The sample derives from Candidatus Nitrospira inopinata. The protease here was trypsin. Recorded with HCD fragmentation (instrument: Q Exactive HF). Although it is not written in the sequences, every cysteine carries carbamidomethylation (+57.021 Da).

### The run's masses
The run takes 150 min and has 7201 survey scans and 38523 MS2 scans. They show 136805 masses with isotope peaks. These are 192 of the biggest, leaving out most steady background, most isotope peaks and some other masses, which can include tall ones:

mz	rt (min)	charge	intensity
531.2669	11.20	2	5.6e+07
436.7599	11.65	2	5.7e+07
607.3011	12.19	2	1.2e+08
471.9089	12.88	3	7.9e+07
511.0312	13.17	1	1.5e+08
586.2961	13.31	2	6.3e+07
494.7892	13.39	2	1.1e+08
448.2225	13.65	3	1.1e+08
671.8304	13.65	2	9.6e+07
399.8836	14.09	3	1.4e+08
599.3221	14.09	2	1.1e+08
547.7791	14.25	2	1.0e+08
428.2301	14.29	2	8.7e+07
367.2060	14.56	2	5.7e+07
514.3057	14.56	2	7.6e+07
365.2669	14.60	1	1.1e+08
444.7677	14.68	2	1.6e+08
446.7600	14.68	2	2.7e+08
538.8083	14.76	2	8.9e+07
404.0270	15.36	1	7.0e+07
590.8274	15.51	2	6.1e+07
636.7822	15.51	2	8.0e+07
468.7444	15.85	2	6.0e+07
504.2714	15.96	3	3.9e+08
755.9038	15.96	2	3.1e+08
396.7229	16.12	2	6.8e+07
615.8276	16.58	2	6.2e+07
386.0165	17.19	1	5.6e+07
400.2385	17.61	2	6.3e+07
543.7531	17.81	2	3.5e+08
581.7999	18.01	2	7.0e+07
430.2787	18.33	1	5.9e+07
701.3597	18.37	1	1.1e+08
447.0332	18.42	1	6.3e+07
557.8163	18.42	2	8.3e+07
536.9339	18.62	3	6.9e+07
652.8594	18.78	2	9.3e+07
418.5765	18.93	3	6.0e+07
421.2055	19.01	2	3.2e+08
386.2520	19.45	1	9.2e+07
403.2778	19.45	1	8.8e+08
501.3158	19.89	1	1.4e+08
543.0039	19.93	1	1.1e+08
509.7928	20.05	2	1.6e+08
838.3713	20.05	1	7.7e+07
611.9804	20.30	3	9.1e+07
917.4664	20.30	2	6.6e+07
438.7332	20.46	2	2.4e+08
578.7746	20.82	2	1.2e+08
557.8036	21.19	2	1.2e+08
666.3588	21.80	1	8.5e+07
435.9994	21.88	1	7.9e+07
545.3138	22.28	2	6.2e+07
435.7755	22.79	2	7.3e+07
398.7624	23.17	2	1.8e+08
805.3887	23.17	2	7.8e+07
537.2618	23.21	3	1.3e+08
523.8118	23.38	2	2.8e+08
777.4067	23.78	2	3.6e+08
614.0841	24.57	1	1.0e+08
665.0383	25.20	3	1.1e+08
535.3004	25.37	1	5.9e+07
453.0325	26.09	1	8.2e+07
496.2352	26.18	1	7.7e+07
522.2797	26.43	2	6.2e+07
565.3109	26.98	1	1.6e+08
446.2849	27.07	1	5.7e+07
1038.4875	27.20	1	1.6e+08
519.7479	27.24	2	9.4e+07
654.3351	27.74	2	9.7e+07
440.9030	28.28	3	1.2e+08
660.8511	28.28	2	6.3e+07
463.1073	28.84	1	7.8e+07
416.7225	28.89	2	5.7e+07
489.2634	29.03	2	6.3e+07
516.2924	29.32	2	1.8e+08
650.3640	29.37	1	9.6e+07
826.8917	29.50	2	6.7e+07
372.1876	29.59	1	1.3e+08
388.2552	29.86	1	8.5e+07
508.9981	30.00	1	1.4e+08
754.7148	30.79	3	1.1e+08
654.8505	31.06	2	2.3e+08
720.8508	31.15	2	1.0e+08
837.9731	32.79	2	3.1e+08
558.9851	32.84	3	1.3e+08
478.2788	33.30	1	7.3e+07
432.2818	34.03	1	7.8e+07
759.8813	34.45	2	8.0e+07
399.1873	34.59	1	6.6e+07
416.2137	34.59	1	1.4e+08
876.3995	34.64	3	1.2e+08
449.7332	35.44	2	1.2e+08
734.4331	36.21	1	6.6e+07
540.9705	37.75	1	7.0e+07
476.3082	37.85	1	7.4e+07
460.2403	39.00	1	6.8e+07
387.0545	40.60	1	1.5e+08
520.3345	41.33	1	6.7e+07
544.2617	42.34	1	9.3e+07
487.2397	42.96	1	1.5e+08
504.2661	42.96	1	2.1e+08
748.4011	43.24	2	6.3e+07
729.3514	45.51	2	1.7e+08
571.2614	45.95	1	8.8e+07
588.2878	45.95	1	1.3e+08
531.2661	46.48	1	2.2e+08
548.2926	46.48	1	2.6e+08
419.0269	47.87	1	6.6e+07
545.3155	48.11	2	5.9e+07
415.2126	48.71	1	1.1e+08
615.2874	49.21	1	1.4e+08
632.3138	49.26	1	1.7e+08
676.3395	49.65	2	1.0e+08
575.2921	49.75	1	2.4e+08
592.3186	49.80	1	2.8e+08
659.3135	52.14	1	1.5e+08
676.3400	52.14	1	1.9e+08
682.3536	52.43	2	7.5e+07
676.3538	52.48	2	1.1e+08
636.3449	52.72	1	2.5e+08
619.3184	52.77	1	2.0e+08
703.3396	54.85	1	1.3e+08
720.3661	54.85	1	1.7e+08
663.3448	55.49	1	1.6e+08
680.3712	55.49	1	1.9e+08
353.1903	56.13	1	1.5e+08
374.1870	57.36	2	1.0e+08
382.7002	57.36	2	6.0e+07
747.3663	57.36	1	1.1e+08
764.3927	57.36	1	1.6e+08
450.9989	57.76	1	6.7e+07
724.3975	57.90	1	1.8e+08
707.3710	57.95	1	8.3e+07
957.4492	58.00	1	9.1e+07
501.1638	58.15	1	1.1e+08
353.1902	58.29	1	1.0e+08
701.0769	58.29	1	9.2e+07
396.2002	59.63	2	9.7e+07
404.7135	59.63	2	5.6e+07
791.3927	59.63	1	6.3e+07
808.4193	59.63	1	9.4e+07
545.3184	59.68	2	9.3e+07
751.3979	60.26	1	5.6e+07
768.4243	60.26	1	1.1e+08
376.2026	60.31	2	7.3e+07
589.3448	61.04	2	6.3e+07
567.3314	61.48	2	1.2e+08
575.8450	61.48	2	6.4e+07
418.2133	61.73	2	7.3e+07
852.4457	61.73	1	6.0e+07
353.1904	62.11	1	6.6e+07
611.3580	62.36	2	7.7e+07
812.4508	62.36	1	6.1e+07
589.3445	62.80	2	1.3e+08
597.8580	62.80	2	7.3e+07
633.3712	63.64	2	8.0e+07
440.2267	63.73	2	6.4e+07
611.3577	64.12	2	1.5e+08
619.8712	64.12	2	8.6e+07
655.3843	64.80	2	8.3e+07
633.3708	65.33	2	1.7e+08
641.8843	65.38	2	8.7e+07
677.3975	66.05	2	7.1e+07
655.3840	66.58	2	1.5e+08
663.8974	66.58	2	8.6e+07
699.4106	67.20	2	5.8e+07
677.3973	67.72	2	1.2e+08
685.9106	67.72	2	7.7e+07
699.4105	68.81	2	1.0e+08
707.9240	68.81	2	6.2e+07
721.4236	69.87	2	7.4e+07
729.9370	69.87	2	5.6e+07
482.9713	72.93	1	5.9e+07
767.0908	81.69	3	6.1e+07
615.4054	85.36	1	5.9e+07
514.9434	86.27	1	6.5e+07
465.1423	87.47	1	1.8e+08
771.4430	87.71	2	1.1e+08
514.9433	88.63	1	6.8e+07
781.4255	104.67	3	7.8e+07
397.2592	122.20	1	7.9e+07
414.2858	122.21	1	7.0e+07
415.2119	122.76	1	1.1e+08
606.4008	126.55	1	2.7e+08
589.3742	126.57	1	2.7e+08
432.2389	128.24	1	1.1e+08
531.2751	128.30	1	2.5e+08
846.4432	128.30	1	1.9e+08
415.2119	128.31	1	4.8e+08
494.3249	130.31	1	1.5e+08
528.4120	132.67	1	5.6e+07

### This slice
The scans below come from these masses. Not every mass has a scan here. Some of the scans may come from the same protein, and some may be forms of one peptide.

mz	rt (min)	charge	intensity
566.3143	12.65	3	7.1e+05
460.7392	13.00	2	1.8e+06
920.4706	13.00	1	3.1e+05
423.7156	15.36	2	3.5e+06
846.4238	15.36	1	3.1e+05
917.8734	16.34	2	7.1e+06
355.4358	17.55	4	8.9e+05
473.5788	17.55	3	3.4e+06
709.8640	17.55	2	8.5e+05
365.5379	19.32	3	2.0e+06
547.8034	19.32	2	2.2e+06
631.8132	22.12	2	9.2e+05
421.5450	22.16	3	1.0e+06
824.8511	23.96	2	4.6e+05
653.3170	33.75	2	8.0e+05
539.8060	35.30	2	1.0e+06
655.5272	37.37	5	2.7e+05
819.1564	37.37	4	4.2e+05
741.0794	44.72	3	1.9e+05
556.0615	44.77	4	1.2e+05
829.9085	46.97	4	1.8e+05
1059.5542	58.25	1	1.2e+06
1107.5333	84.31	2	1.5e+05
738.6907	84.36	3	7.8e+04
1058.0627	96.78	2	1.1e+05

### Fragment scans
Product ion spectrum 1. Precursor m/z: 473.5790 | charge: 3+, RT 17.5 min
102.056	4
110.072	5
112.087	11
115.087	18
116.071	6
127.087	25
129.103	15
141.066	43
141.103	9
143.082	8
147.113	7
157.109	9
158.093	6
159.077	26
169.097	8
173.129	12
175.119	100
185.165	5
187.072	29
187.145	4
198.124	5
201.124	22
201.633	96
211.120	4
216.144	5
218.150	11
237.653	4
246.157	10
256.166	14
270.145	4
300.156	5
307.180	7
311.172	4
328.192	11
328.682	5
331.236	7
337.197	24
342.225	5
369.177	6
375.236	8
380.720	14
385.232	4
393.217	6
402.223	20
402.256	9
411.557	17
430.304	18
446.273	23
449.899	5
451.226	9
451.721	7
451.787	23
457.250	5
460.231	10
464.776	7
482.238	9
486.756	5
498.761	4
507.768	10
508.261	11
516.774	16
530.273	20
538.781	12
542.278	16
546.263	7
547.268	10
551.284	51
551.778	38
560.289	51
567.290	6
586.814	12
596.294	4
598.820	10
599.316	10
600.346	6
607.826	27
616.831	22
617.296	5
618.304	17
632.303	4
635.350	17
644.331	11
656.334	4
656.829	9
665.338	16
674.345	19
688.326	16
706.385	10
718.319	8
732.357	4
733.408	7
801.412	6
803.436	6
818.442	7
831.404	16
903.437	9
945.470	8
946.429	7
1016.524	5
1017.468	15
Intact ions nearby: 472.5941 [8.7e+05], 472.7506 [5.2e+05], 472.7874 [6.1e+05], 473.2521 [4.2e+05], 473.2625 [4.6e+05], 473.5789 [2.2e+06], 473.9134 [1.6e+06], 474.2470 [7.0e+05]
Candidate: ADLSIMDRDARR
Certainty: very strong, 99%
Runners-up: none close
From: Urease accessory protein UreG (ureG, A0A0S4KW19, Candidatus Nitrospira)
Ions assigned:
175.119 → y1
402.256 → y3
201.633 → y3 2+
337.197 → y5 2+
460.231 → y7 2+
516.774 → y8 2+
560.289 → y9 2+
616.831 → y10 2+
411.557 → y10 3+
674.345 → y11 2+
449.899 → y11 3+
187.072 → b2
300.156 → b3
451.721 → b8 2+
1017.468 → b9
157.109 → y1-H2O
158.093 → y1-NH3
385.232 → y3-NH3
328.192 → y5-H2O 2+
328.682 → y5-NH3 2+
451.226 → y7-H2O 2+
507.768 → y8-H2O 2+
508.261 → y8-NH3 2+
551.284 → y9-H2O 2+
551.778 → y9-NH3 2+
607.826 → y10-H2O 2+
665.338 → y11-H2O 2+
369.177 → b4-H2O
159.077 → a2
173.129 → int(LS-CO)
201.124 → int(LS)
112.087 → imm R-NH3

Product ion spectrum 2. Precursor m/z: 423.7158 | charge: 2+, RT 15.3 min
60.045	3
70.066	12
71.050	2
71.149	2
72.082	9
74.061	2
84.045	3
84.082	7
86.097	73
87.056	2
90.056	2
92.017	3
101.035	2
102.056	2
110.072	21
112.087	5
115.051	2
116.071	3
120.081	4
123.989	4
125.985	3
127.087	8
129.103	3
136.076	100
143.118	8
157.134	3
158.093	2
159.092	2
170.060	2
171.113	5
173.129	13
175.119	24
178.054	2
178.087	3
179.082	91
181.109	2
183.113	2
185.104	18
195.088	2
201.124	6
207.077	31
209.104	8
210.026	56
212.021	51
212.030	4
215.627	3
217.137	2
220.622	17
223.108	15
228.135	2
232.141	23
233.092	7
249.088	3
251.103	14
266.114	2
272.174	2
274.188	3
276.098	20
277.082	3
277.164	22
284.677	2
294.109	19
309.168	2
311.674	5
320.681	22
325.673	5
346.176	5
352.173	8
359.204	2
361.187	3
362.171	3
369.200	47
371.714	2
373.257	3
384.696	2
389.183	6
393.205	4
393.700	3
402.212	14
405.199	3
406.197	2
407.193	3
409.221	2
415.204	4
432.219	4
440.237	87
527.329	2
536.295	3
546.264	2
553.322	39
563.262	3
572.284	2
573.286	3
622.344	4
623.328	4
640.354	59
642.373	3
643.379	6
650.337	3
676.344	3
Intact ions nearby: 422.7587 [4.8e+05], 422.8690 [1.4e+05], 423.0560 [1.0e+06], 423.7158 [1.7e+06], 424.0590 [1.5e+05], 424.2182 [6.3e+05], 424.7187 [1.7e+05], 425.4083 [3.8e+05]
Candidate: [+43.0058]-YSLAHGR
Certainty: strong, 85%
Runners-up: another sequence or form, very weak, 15%
From: Cupin type-2 domain-containing protein (NITINOP_0099, A0A0S4KKZ9, Candidatus Nitrospira)
Ions assigned:
175.119 → y1
232.141 → y2
369.200 → y3
440.237 → y4
220.622 → y4 2+
553.322 → y5
277.164 → y5 2+
640.354 → y6
320.681 → y6 2+
207.077 → b1
294.109 → b2
407.193 → b3
158.093 → y1-NH3
352.173 → y3-NH3
536.295 → y5-NH3
622.344 → y6-H2O
623.328 → y6-NH3
311.674 → y6-H2O 2+
276.098 → b2-H2O
389.183 → b3-H2O
179.082 → a1
266.114 → a2
415.204 → prec-NH3 2+
173.129 → int(SL-CO)
181.109 → int(AH-CO)
183.113 → int(SL-H2O)
195.088 → int(HG)
201.124 → int(SL)
209.104 → int(AH)
409.221 → int(SLAH)
60.045 → imm S
86.097 → imm L/I
110.072 → imm H
112.087 → imm R-NH3
136.076 → imm Y

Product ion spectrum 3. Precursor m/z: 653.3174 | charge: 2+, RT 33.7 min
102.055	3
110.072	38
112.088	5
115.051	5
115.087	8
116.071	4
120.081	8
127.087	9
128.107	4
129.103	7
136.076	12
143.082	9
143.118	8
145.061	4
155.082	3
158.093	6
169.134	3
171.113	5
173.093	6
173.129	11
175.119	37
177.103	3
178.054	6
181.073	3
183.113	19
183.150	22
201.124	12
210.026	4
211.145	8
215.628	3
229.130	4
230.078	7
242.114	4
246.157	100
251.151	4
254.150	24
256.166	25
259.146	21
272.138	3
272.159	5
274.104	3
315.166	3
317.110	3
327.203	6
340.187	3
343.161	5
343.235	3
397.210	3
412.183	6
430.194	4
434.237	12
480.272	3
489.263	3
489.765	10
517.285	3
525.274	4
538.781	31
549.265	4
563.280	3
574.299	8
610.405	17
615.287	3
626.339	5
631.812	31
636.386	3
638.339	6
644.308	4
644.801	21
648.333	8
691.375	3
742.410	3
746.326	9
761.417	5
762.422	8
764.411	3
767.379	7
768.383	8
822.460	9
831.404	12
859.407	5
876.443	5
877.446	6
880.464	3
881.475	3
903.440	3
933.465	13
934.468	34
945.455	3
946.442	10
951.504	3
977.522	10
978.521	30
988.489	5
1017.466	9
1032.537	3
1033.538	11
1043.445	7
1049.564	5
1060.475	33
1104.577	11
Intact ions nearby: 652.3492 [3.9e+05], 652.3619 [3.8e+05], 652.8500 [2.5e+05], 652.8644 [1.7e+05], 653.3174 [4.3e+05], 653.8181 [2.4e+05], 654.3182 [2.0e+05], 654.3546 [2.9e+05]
Candidate: [+43.0058]-ADLSIMDRDAR
Certainty: strong, 85%
Runners-up: another sequence or form, very weak, 15%
From: Urease accessory protein UreG (ureG, A0A0S4KW19, Candidatus Nitrospira)
Ions assigned:
175.119 → y1
246.157 → y2
517.285 → y4
876.443 → y7
538.781 → y9 2+
115.051 → b1
230.078 → b2
343.161 → b3
430.194 → b4
945.455 → b8
1060.475 → b9
158.093 → y1-NH3
229.130 → y2-NH3
615.287 → y5-NH3
746.326 → y6-NH3
859.407 → y7-NH3
946.442 → y8-NH3
412.183 → b4-H2O
525.274 → b5-H2O
1043.445 → b9-NH3
315.166 → a3
644.308 → prec-H2O 2+
644.801 → prec-NH3 2+
112.088 → imm R-NH3

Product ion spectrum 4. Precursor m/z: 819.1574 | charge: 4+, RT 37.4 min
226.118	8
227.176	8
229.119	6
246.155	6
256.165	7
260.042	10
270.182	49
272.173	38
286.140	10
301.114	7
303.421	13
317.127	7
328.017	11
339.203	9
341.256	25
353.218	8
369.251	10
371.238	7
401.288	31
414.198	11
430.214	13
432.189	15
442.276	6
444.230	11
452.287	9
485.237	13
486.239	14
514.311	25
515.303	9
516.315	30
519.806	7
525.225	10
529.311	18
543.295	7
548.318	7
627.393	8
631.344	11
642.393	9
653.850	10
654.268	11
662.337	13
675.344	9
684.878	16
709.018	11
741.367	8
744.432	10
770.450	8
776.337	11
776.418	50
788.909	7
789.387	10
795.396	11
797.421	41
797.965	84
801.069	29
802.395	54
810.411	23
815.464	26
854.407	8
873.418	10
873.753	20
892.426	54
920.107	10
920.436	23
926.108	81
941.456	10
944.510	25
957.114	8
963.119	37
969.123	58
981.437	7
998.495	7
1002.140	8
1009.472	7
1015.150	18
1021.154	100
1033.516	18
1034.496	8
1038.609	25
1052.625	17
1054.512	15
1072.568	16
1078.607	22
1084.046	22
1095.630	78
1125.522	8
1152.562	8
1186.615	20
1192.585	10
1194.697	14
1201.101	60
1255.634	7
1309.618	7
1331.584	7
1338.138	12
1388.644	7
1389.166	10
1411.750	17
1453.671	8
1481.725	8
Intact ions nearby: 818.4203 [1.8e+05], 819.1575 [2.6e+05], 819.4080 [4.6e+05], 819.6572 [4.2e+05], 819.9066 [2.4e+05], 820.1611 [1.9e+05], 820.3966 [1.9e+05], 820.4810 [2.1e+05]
Candidate: IVGVETGGCPHTAIREDASHNQEAIDDLLR
Certainty: very strong, 99%
Runners-up: none close
From: Urease accessory protein UreG (ureG, A0A0S4KW19, Candidatus Nitrospira)
Ions assigned:
401.288 → y3
516.315 → y4
631.344 → y5
744.432 → y6
815.464 → y7
944.510 → y8
1072.568 → y9
1186.615 → y10
662.337 → y11 2+
1481.725 → y13
741.367 → y13 2+
941.456 → y16 2+
1033.516 → y18 2+
1084.046 → y19 2+
1152.562 → y20 2+
1201.101 → y21 2+
801.069 → y21 3+
854.407 → y22 3+
1309.618 → y23 2+
1338.138 → y24 2+
892.426 → y24 3+
1388.644 → y25 2+
926.108 → y25 3+
969.123 → y26 3+
1002.140 → y27 3+
1021.154 → y28 3+
270.182 → b3
369.251 → b4
873.418 → b9
920.107 → b26 3+
1192.585 → y21-NH3 2+
341.256 → a4
227.176 → int(LL)
229.119 → int(VE)
256.165 → int(VGV)
286.140 → int(GVE)
442.276 → int(TAIR)
920.436 → b26 3+ M+1

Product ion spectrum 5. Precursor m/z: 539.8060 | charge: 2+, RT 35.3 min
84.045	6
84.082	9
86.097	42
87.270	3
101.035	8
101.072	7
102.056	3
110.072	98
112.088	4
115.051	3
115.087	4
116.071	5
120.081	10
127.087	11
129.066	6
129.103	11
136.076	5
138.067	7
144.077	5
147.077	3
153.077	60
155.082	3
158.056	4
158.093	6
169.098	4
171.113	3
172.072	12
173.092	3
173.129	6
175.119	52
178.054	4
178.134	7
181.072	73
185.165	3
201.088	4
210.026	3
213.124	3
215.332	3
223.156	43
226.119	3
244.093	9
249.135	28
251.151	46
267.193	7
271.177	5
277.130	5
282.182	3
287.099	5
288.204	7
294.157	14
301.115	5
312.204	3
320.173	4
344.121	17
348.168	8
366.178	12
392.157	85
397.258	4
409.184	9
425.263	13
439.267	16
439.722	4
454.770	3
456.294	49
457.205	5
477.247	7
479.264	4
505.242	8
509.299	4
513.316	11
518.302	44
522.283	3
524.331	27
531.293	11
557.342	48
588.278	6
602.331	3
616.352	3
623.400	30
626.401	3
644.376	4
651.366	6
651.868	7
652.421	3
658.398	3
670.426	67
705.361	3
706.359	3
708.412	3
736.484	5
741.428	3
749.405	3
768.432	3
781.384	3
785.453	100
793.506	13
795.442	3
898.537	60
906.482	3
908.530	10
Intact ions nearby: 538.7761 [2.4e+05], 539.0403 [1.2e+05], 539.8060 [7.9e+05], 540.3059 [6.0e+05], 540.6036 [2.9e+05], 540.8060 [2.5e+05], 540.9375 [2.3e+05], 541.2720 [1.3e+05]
Candidate: [+43.0058]-HLDITPALR
Certainty: strong, 90%
Runners-up: none close
From: Ribosome hibernation promoting factor (yhbH, A0A0S4KRU4, Candidatus Nitrospira)
Ions assigned:
175.119 → y1
288.204 → y2
456.294 → y4
557.342 → y5
670.426 → y6
785.453 → y7
898.537 → y8
181.072 → b1
294.157 → b2
409.184 → b3
158.093 → y1-NH3
271.177 → y2-NH3
439.267 → y4-NH3
652.421 → y6-H2O
768.432 → y7-NH3
153.077 → a1
531.293 → prec-NH3 2+
169.098 → int(PA)
282.182 → int(PAL)
86.097 → imm L/I
110.072 → imm H
112.088 → imm R-NH3

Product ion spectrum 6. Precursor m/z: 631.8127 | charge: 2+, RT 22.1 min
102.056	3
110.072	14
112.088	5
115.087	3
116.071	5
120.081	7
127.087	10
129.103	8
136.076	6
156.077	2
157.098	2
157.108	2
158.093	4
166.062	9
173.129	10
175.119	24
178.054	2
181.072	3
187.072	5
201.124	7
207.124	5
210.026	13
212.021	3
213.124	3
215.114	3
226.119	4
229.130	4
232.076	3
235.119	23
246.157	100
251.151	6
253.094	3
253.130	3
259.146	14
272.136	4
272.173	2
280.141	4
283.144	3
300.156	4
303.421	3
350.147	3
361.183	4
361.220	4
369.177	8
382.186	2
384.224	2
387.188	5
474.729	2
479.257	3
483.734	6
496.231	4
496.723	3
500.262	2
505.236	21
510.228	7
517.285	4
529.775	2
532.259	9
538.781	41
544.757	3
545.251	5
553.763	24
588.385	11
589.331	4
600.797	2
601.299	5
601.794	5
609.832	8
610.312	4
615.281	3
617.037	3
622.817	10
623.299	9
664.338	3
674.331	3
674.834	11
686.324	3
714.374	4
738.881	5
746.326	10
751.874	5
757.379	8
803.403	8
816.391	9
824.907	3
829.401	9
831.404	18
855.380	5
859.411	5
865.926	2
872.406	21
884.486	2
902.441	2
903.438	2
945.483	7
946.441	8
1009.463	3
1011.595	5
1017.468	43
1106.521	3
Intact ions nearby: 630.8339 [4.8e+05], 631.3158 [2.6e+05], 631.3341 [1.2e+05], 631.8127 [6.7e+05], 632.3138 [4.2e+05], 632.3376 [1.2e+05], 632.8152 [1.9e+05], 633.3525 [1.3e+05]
Compared with scan 3, this peptide measures about 43.01 Da lighter. Recurring here: scan 3's y1, y2, y4 and y9 2+. Shifted by that mass: scan 3's b2 to 187.072, b3 to 300.156, b4 to 387.188, b8 to 902.441, b9 to 1017.468.
Candidate: ADLSIMDRDAR
Certainty: very strong, 99%
Runners-up: none close
From: Urease accessory protein UreG (ureG, A0A0S4KW19, Candidatus Nitrospira)
Ions assigned:
175.119 → y1
246.157 → y2
361.183 → y3
517.285 → y4
538.781 → y9 2+
187.072 → b2
300.156 → b3
387.188 → b4
902.441 → b8
1017.468 → b9
544.757 → b10 2+
157.108 → y1-H2O
158.093 → y1-NH3
229.130 → y2-NH3
615.281 → y5-NH3
859.411 → y7-NH3
946.441 → y8-NH3
529.775 → y9-H2O 2+
369.177 → b4-H2O
623.299 → prec-NH3 2+
112.088 → imm R-NH3
903.438 → b8 M+1

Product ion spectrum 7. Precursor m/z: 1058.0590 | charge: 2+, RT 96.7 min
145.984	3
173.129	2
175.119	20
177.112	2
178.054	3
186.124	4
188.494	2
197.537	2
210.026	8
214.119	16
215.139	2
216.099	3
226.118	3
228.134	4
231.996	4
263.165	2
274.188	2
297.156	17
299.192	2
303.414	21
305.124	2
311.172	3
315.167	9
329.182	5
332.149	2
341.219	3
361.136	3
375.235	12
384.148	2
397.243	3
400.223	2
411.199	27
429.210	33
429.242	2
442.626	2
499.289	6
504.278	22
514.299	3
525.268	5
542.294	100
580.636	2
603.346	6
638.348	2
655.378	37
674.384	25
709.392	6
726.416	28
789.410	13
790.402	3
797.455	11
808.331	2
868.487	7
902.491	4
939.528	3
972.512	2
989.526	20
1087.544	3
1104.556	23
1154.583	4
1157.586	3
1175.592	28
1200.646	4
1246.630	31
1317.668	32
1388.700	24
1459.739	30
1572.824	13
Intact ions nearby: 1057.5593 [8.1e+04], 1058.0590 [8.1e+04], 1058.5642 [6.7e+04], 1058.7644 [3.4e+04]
Candidate: no peptide assigned

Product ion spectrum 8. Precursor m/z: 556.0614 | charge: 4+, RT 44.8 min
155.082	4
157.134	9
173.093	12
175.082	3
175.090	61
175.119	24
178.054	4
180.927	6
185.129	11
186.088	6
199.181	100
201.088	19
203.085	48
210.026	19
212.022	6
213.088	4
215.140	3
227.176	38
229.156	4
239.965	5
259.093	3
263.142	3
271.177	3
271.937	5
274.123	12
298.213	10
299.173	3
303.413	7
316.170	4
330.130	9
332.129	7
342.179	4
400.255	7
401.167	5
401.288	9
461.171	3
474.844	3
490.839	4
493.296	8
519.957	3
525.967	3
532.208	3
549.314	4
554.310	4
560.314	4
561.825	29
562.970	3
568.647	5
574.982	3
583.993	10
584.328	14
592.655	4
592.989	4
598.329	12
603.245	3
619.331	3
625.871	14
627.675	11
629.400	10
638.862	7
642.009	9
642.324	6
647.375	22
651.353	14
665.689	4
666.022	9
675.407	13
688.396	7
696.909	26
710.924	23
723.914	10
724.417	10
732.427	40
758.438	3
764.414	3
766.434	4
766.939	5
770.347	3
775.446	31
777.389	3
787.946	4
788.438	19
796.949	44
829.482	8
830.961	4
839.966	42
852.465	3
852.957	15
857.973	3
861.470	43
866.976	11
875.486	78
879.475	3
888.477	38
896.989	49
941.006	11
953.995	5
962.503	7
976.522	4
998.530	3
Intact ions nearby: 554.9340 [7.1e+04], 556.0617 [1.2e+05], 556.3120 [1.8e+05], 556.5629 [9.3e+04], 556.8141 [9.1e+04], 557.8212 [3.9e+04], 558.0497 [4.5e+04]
Candidate: LLAMAEEAVK[+43.0058]HRAEVEILR
Certainty: strong, 90%
Runners-up: none close
From: Type II toxin-antitoxin system MqsA family antitoxin (NITINOP_2852, A0A0S4KWR4, Candidatus Nitrospira)
Ions assigned:
175.119 → y1
401.288 → y3
629.400 → y5
758.438 → y6
829.482 → y7
493.296 → y8 2+
561.825 → y9 2+
647.375 → y10 2+
696.909 → y11 2+
732.427 → y12 2+
796.949 → y13 2+
861.470 → y14 2+
896.989 → y15 2+
598.329 → y15 3+
962.503 → y16 2+
642.009 → y16 3+
665.689 → y17 3+
227.176 → b2
298.213 → b3
271.177 → y2-NH3
638.862 → y10-NH3 2+
688.396 → y11-NH3 2+
723.914 → y12-NH3 2+
787.946 → y13-H2O 2+
788.438 → y13-NH3 2+
852.465 → y14-H2O 2+
852.957 → y14-NH3 2+
888.477 → y15-NH3 2+
953.995 → y16-NH3 2+
199.181 → a2
157.134 → int(LA-CO)
173.093 → int(AE-CO)
175.090 → int(AM-CO)
185.129 → int(LA)
201.088 → int(AE)
203.085 → int(AM)
259.093 → int(EE)
274.123 → int(AMA)
316.170 → int(LAM)
330.130 → int(AEE)
332.129 → int(MAE)
401.167 → int(AEEA)
461.171 → int(MAEE)
724.417 → y12-NH3 2+ M+1

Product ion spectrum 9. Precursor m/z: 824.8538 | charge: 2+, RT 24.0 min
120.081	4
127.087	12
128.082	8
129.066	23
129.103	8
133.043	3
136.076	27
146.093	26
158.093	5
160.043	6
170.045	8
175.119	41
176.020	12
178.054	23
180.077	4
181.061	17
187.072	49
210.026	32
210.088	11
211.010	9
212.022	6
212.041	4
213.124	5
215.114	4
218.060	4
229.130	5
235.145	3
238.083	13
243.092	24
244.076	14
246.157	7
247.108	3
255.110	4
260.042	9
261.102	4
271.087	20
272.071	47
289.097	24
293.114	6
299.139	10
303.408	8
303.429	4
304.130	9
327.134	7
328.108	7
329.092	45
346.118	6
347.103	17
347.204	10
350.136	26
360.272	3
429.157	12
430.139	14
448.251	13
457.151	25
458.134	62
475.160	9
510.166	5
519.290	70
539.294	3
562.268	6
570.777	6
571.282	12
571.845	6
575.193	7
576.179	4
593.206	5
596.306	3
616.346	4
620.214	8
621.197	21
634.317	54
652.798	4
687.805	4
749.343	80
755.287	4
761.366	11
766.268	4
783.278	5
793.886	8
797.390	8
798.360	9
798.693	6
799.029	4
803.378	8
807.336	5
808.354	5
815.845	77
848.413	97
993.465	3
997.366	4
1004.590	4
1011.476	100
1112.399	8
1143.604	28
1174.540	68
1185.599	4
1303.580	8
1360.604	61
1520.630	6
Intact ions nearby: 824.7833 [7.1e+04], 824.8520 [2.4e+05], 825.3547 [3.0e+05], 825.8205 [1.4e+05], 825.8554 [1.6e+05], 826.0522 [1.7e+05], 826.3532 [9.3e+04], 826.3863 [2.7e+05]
Candidate: QCGEYYVDDATTAR
Certainty: very strong, 99%
Runners-up: none close
From: Type II toxin-antitoxin system MqsA family antitoxin (NITINOP_2852, A0A0S4KWR4, Candidatus Nitrospira)
Ions assigned:
175.119 → y1
246.157 → y2
347.204 → y3
448.251 → y4
519.290 → y5
634.317 → y6
749.343 → y7
848.413 → y8
1011.476 → y9
1174.540 → y10
1303.580 → y11
1360.604 → y12
1520.630 → y13
289.097 → b2
346.118 → b3
475.160 → b4
158.093 → y1-NH3
229.130 → y2-NH3
993.465 → y9-H2O
271.087 → b2-H2O
272.071 → b2-NH3
328.108 → b3-H2O
329.092 → b3-NH3
457.151 → b4-H2O
458.134 → b4-NH3
620.214 → b5-H2O
621.197 → b5-NH3
783.278 → b6-H2O
997.366 → b8-H2O
1112.399 → b9-H2O
261.102 → a2
815.845 → prec-H2O 2+
187.072 → int(GE)
218.060 → int(CG)
293.114 → int(EY)
299.139 → int(YY-CO)
327.134 → int(YY)
347.103 → int(CGE)
350.136 → int(GEY)
510.166 → int(CGEY)
133.043 → imm C(cam)
136.076 → imm Y

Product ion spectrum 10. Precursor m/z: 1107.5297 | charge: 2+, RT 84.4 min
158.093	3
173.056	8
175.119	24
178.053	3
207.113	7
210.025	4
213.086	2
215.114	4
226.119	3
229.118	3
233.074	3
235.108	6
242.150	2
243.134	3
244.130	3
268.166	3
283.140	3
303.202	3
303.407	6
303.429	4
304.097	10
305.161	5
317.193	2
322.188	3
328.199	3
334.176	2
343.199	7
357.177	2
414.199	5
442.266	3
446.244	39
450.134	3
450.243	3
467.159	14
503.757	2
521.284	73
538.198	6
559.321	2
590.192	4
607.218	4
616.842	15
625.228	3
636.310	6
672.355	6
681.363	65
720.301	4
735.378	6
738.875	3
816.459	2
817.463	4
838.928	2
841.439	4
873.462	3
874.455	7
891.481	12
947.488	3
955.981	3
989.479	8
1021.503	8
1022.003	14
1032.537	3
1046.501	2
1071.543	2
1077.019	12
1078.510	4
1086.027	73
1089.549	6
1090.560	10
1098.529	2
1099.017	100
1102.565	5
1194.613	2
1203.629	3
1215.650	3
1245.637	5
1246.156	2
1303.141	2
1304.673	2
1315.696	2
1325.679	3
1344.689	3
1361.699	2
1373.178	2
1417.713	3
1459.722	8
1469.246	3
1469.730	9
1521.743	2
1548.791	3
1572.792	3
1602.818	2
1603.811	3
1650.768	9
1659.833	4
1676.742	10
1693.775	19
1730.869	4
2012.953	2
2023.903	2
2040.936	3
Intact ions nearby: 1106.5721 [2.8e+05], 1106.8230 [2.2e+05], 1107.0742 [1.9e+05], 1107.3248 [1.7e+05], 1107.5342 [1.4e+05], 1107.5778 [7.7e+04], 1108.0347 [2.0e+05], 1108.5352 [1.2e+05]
Candidate: [+43.0058]-EMYASIDELIDRVDAQFR
Certainty: strong, 90%
Runners-up: none close
From: Ribosome hibernation promoting factor (yhbH, A0A0S4KRU4, Candidatus Nitrospira)
Ions assigned:
175.119 → y1
322.188 → y2
450.243 → y3
521.284 → y4
636.310 → y5
735.378 → y6
891.481 → y7
616.842 → y10 2+
681.363 → y11 2+
738.875 → y12 2+
838.928 → y14 2+
874.455 → y15 2+
955.981 → y16 2+
1021.503 → y17 2+
173.056 → b1
304.097 → b2
467.159 → b3
538.198 → b4
625.228 → b5
1693.775 → b14
158.093 → y1-NH3
305.161 → y2-NH3
873.462 → y7-H2O
989.479 → y8-NH3
1102.565 → y9-NH3
1215.650 → y10-NH3
1344.689 → y11-NH3
672.355 → y11-H2O 2+
1459.722 → y12-NH3
1572.792 → y13-NH3
1659.833 → y14-NH3
1730.869 → y15-NH3
607.218 → b5-H2O
720.301 → b6-H2O
1676.742 → b14-NH3
1098.529 → prec-H2O 2+
1099.017 → prec-NH3 2+
207.113 → int(YA-CO)
229.118 → int(ID)
235.108 → int(YA)
243.134 → int(EL)
414.199 → int(VDAQ)
1022.003 → y17 2+ M+1

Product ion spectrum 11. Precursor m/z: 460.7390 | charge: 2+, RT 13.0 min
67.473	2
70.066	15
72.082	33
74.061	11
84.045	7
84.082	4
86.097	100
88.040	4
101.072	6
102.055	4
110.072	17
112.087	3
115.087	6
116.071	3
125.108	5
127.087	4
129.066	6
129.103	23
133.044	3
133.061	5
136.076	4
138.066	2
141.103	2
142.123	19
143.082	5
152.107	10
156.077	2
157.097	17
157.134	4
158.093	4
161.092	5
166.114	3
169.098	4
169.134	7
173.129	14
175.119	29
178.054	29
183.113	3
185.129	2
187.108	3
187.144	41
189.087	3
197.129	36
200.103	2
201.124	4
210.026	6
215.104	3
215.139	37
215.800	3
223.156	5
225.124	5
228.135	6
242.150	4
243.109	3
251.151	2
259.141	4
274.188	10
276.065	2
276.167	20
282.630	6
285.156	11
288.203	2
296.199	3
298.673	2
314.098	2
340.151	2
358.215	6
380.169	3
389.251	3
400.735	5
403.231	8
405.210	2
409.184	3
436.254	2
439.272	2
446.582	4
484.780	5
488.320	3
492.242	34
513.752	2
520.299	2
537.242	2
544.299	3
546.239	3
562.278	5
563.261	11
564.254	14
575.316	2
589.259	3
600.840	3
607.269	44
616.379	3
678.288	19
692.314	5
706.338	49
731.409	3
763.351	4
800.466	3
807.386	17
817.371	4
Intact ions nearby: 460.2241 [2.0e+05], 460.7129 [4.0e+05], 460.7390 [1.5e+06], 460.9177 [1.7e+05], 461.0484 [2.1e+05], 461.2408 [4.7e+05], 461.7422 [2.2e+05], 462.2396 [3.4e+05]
Candidate: LTVDSETR
Certainty: very strong, 99%
Runners-up: none close
From: Cupin type-2 domain-containing protein (NITINOP_0099, A0A0S4KKZ9, Candidatus Nitrospira)
Ions assigned:
175.119 → y1
276.167 → y2
405.210 → y3
492.242 → y4
607.269 → y5
706.338 → y6
807.386 → y7
215.139 → b2
158.093 → y1-NH3
259.141 → y2-NH3
589.259 → y5-H2O
197.129 → b2-H2O
296.199 → b3-H2O
187.144 → a2
173.129 → int(TV-CO)
183.113 → int(TV-H2O)
187.108 → int(VD-CO)
201.124 → int(TV)
215.104 → int(VD)
72.082 → imm V
74.061 → imm T
84.045 → imm E-H2O
86.097 → imm L/I
88.040 → imm D
102.055 → imm E
112.087 → imm R-NH3

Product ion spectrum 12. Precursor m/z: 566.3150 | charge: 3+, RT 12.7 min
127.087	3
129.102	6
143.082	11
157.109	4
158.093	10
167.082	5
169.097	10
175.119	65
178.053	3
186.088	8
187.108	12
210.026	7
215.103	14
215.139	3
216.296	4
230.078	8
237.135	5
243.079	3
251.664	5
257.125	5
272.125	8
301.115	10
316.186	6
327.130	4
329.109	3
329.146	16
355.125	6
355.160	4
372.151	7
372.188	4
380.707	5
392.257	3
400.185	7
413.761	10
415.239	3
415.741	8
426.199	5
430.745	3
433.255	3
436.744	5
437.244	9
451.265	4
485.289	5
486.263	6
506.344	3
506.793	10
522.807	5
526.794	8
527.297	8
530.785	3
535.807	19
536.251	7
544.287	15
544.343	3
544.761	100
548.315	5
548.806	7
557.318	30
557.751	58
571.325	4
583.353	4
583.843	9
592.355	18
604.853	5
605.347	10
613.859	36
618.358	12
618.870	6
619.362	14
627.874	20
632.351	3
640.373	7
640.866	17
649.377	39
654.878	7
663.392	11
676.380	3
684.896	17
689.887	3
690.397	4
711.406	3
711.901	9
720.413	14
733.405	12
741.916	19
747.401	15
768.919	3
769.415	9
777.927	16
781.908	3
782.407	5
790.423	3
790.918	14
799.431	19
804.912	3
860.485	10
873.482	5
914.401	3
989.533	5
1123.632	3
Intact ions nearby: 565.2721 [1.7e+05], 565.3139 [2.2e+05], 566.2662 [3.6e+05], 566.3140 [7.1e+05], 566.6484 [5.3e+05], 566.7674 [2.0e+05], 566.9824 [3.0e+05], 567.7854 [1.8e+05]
Candidate: VDNAALTGEARPK[+43.0058]RR
Certainty: moderate, 70%
Runners-up: another sequence or form, very weak, 30%
From: Putative Calcium-transporting ATPase (NITINOP_0570, A0A0S4KQV8, Candidatus Nitrospira), if the peptide is right
Ions assigned:
175.119 → y1
251.664 → y3 2+
413.761 → y6 2+
506.793 → y8 2+
557.318 → y9 2+
613.859 → y10 2+
649.377 → y11 2+
684.896 → y12 2+
741.916 → y13 2+
799.431 → y14 2+
215.103 → b2
329.146 → b3
400.185 → b4
157.109 → y1-H2O
158.093 → y1-NH3
548.315 → y9-H2O 2+
548.806 → y9-NH3 2+
604.853 → y10-H2O 2+
605.347 → y10-NH3 2+
640.373 → y11-H2O 2+
640.866 → y11-NH3 2+
676.380 → y12-NH3 2+
733.405 → y13-NH3 2+
790.423 → y14-H2O 2+
790.918 → y14-NH3 2+
187.108 → a2
372.188 → a4
257.125 → int(NAA)
301.115 → int(DNA)
372.151 → int(DNAA)

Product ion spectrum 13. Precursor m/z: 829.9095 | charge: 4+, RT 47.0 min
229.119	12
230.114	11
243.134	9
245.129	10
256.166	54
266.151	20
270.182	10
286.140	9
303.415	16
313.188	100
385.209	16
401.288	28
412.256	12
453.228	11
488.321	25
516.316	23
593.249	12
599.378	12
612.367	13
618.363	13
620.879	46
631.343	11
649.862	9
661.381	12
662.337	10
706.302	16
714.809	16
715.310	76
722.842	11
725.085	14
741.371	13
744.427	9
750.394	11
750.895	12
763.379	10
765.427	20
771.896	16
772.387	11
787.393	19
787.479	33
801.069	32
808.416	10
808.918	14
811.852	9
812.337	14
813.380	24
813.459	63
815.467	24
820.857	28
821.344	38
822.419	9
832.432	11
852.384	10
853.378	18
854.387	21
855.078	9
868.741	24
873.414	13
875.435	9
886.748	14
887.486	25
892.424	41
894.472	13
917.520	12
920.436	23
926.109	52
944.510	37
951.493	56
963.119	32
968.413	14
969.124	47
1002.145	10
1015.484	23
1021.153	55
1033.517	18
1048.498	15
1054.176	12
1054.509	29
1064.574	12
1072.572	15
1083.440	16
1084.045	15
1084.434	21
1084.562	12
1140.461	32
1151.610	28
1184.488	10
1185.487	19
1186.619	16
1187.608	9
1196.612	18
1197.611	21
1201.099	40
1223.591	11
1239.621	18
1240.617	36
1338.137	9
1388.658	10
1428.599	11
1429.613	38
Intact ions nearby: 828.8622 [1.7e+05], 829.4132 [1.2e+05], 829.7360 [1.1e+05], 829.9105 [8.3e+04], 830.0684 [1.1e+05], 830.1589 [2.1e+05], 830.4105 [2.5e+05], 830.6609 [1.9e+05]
Compared with scan 4, this peptide measures about 43.01 Da heavier. Shared peaks include scan 4's y21 3+, y24 2+, y24 3+, y25 2+, y25 3+, y26 3+, y27 3+ and y28 3+. Shifted by that mass: that scan's b3 to 313.188, b4 to 412.256.
Candidate: [+43.0058]-IVGVETGGCPHTAIREDASHNQEAIDDLLR
Certainty: strong, 85%
Runners-up: another sequence or form, very weak, 15%
From: Urease accessory protein UreG (ureG, A0A0S4KW19, Candidatus Nitrospira)
Ions assigned:
401.288 → y3
516.316 → y4
631.343 → y5
744.427 → y6
815.467 → y7
944.510 → y8
1072.572 → y9
1186.619 → y10
662.337 → y11 2+
741.371 → y13 2+
1033.517 → y18 2+
1084.045 → y19 2+
1201.099 → y21 2+
801.069 → y21 3+
873.414 → y23 3+
1338.137 → y24 2+
892.424 → y24 3+
1388.658 → y25 2+
926.109 → y25 3+
969.124 → y26 3+
1002.145 → y27 3+
1021.153 → y28 3+
1054.176 → y29 3+
256.166 → b2
313.188 → b3
412.256 → b4
787.393 → b15-H2O 2+
286.140 → int(GVE)
385.209 → int(VGVE)
1054.509 → y29 3+ M+1

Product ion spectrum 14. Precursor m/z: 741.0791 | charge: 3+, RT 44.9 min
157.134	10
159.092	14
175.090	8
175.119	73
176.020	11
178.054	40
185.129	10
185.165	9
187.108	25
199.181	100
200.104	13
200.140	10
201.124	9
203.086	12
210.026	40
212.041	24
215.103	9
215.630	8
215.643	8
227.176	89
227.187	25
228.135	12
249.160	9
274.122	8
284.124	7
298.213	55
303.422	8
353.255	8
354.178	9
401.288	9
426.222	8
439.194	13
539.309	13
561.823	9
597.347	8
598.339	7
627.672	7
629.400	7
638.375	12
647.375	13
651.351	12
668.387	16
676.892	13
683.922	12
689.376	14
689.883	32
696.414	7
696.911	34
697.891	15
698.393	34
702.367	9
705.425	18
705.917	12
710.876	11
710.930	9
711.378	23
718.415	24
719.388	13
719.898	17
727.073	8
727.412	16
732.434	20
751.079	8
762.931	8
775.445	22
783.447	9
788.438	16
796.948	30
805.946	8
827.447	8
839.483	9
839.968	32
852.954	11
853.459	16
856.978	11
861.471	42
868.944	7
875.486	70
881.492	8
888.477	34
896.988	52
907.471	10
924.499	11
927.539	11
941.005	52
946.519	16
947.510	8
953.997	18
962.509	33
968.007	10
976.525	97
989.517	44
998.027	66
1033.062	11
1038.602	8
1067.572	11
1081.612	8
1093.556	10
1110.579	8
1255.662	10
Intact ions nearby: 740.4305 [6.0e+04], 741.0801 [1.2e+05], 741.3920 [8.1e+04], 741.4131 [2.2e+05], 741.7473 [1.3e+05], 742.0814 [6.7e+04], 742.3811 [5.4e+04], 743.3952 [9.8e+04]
Same neutral mass as scan 8, in a different charge state and at about the same time. Recurring here: that scan's y9 2+, y10 2+, y11 2+, y12 2+, y13 2+, y14 2+, y15 2+ and y16 2+.
Candidate: LLAMAEEAVK[+43.0058]HRAEVEILR
Certainty: strong, 90%
Runners-up: none close
From: Type II toxin-antitoxin system MqsA family antitoxin (NITINOP_2852, A0A0S4KWR4, Candidatus Nitrospira)
Ions assigned:
175.119 → y1
401.288 → y3
629.400 → y5
561.823 → y9 2+
647.375 → y10 2+
696.911 → y11 2+
732.434 → y12 2+
796.948 → y13 2+
861.471 → y14 2+
896.988 → y15 2+
962.509 → y16 2+
998.027 → y17 2+
227.176 → b2
298.213 → b3
638.375 → y10-H2O 2+
788.438 → y13-NH3 2+
852.954 → y14-NH3 2+
888.477 → y15-NH3 2+
953.997 → y16-NH3 2+
989.517 → y17-NH3 2+
199.181 → a2
274.122 → int(AMA)
853.459 → y14-NH3 2+ M+1

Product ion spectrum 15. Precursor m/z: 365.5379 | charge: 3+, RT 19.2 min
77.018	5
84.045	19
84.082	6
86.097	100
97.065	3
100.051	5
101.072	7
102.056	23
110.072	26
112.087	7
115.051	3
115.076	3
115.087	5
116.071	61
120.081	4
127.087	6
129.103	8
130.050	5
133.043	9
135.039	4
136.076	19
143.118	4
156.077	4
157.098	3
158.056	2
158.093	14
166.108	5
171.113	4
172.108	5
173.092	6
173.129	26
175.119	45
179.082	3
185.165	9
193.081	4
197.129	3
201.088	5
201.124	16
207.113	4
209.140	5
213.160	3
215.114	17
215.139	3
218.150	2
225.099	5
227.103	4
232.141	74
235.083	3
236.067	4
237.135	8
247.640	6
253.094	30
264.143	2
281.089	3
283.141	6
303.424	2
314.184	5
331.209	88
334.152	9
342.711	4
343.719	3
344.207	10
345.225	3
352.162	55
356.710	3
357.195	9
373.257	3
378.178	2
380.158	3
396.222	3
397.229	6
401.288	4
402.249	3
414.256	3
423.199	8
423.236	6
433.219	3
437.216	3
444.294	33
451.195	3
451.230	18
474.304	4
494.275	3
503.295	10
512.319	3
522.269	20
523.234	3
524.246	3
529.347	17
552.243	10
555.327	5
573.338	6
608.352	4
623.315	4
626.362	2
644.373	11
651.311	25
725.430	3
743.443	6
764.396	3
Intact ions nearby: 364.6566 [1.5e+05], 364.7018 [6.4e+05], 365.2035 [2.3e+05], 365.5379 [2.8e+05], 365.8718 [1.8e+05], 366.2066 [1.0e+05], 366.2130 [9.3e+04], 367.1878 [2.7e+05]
Candidate: VDHVAELVGR
Certainty: very strong, 99%
Runners-up: none close
From: Putative Enoyl-CoA hydratase (NITINOP_0940, A0A0S4KUA8, Candidatus Nitrospira)
Ions assigned:
175.119 → y1
232.141 → y2
331.209 → y3
166.108 → y3 2+
444.294 → y4
573.338 → y5
644.373 → y6
743.443 → y7
352.162 → b3
451.230 → b4
522.269 → b5
651.311 → b6
764.396 → b7
158.093 → y1-NH3
215.114 → y2-NH3
314.184 → y3-NH3
555.327 → y5-H2O
626.362 → y6-H2O
725.430 → y7-H2O
334.152 → b3-H2O
433.219 → b4-H2O
423.236 → a4
494.275 → a5
623.315 → a6
129.103 → int(VG-CO)
143.118 → int(VA-CO)
157.098 → int(VG)
171.113 → int(VA)
173.092 → int(AE-CO)
185.165 → int(LV-CO)
201.088 → int(AE)
209.140 → int(HV-CO)
213.160 → int(LV)
225.099 → int(DH-CO)
237.135 → int(HV)
253.094 → int(DH)
423.199 → int(DHVA)
437.216 → int(HVAE)
84.045 → imm E-H2O
86.097 → imm L/I
102.056 → imm E
110.072 → imm H
112.087 → imm R-NH3

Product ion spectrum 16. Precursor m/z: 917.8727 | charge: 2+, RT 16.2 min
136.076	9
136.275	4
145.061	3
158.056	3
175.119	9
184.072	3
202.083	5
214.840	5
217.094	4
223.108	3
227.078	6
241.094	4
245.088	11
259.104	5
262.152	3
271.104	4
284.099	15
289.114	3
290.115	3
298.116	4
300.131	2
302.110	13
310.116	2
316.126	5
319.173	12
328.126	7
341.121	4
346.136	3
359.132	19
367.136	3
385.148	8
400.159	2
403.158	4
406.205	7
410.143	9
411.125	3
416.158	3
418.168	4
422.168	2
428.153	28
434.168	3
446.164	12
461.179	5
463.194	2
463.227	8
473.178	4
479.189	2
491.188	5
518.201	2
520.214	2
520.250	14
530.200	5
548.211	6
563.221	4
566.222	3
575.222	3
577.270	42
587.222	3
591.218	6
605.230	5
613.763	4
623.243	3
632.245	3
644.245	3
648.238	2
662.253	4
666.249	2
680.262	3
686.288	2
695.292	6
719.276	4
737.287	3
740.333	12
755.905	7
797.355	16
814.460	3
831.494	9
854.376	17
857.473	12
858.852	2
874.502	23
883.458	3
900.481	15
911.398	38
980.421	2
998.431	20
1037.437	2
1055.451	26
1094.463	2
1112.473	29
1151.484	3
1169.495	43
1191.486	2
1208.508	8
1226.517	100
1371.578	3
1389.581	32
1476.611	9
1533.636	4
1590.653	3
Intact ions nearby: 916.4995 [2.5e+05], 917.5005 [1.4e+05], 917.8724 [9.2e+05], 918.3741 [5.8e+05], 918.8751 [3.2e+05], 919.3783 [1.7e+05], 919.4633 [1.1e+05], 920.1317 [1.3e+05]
Candidate: [+43.0058]-GGSGGSYGGGGSGGGYGGGSGSR
Certainty: moderate, 75%
Runners-up: another sequence or form, very weak, 25%
From: Keratin, type I cytoskeletal 9 (KRT9, P35527, Homo sapiens) (or a close relative), a common contaminant, if the peptide is right
Ions assigned:
175.119 → y1
262.152 → y2
319.173 → y3
406.205 → y4
463.227 → y5
520.250 → y6
577.270 → y7
740.333 → y8
797.355 → y9
854.376 → y10
911.398 → y11
998.431 → y12
1055.451 → y13
1112.473 → y14
1169.495 → y15
1226.517 → y16
613.763 → y16 2+
1389.581 → y17
695.292 → y17 2+
1476.611 → y18
1533.636 → y19
1590.653 → y20
158.056 → b2
245.088 → b3
302.110 → b4
359.132 → b5
446.164 → b6
666.249 → b8
980.421 → y12-H2O
1037.437 → y13-H2O
1094.463 → y14-H2O
1151.484 → y15-H2O
1208.508 → y16-H2O
1371.578 → y17-H2O
686.288 → y17-H2O 2+
858.852 → y22-H2O 2+
227.078 → b3-H2O
284.099 → b4-H2O
341.121 → b5-H2O
428.153 → b6-H2O
591.218 → b7-H2O
648.238 → b8-H2O
217.094 → a3
418.168 → a6
145.061 → int(GS)
184.072 → int(GSG-H2O)
202.083 → int(GSG)
259.104 → int(GSGG)
289.114 → int(SGGS)
136.076 → imm Y

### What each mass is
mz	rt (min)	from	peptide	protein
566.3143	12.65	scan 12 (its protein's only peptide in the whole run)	VDNAALTGEARPK[+43.0058]RR (uncertain)	Putative Calcium-transporting ATPase (A0A0S4KQV8), if the peptide is right (rests on one peptide)
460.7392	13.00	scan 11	LTVDSETR	Cupin type-2 domain-containing protein (A0A0S4KKZ9)
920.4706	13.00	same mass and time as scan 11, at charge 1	LTVDSETR	Cupin type-2 domain-containing protein (A0A0S4KKZ9)
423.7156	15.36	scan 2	[+43.0058]-YSLAHGR	Cupin type-2 domain-containing protein (A0A0S4KKZ9)
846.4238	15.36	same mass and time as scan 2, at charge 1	[+43.0058]-YSLAHGR	Cupin type-2 domain-containing protein (A0A0S4KKZ9)
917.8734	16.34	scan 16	[+43.0058]-GGSGGSYGGGGSGGGYGGGSGSR (uncertain)	KRT9 of Homo sapiens (or a close relative), a contaminant, if the peptide is right
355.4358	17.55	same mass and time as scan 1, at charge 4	ADLSIMDRDARR	ureG
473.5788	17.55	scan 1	ADLSIMDRDARR	ureG
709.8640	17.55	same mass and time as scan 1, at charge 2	ADLSIMDRDARR	ureG
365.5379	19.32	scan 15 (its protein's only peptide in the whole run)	VDHVAELVGR	Putative Enoyl-CoA hydratase (A0A0S4KUA8) (rests on one peptide)
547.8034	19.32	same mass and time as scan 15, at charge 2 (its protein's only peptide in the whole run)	VDHVAELVGR	Putative Enoyl-CoA hydratase (A0A0S4KUA8) (rests on one peptide)
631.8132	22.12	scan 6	ADLSIMDRDAR	ureG
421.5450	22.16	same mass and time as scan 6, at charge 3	ADLSIMDRDAR	ureG
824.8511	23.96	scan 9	QCGEYYVDDATTAR	Type II toxin-antitoxin system MqsA family antitoxin (A0A0S4KWR4)
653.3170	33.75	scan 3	[+43.0058]-ADLSIMDRDAR	ureG
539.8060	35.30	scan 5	[+43.0058]-HLDITPALR	yhbH
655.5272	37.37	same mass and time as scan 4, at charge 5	IVGVETGGCPHTAIREDASHNQEAIDDLLR	ureG
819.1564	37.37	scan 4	IVGVETGGCPHTAIREDASHNQEAIDDLLR	ureG
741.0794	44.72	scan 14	LLAMAEEAVK[+43.0058]HRAEVEILR	Type II toxin-antitoxin system MqsA family antitoxin (A0A0S4KWR4)
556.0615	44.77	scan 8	LLAMAEEAVK[+43.0058]HRAEVEILR	Type II toxin-antitoxin system MqsA family antitoxin (A0A0S4KWR4)
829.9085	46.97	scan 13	[+43.0058]-IVGVETGGCPHTAIREDASHNQEAIDDLLR	ureG
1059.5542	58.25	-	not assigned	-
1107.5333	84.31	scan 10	[+43.0058]-EMYASIDELIDRVDAQFR	yhbH
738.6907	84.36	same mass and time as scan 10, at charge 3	[+43.0058]-EMYASIDELIDRVDAQFR	yhbH
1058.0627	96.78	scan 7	not assigned	-

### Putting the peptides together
- Scans 1, 3, 4, 6 and 13: 3 peptides of Urease accessory protein UreG (ureG, A0A0S4KW19, Candidatus Nitrospira). These scans cover residues 84-113 and 181-192 of its 228 residues.
- Scans 2 and 11: 2 peptides of Cupin type-2 domain-containing protein (NITINOP_0099, A0A0S4KKZ9, Candidatus Nitrospira). These scans cover residues 35-41 and 68-75 of its 120 residues.
- Scans 5 and 10: 2 peptides of Ribosome hibernation promoting factor (yhbH, A0A0S4KRU4, Candidatus Nitrospira). These scans cover residues 9-17 and 69-86 of its 110 residues.
- Scans 8, 9 and 14: 2 peptides of Type II toxin-antitoxin system MqsA family antitoxin (NITINOP_2852, A0A0S4KWR4, Candidatus Nitrospira). These scans cover residues 39-71 of its 74 residues.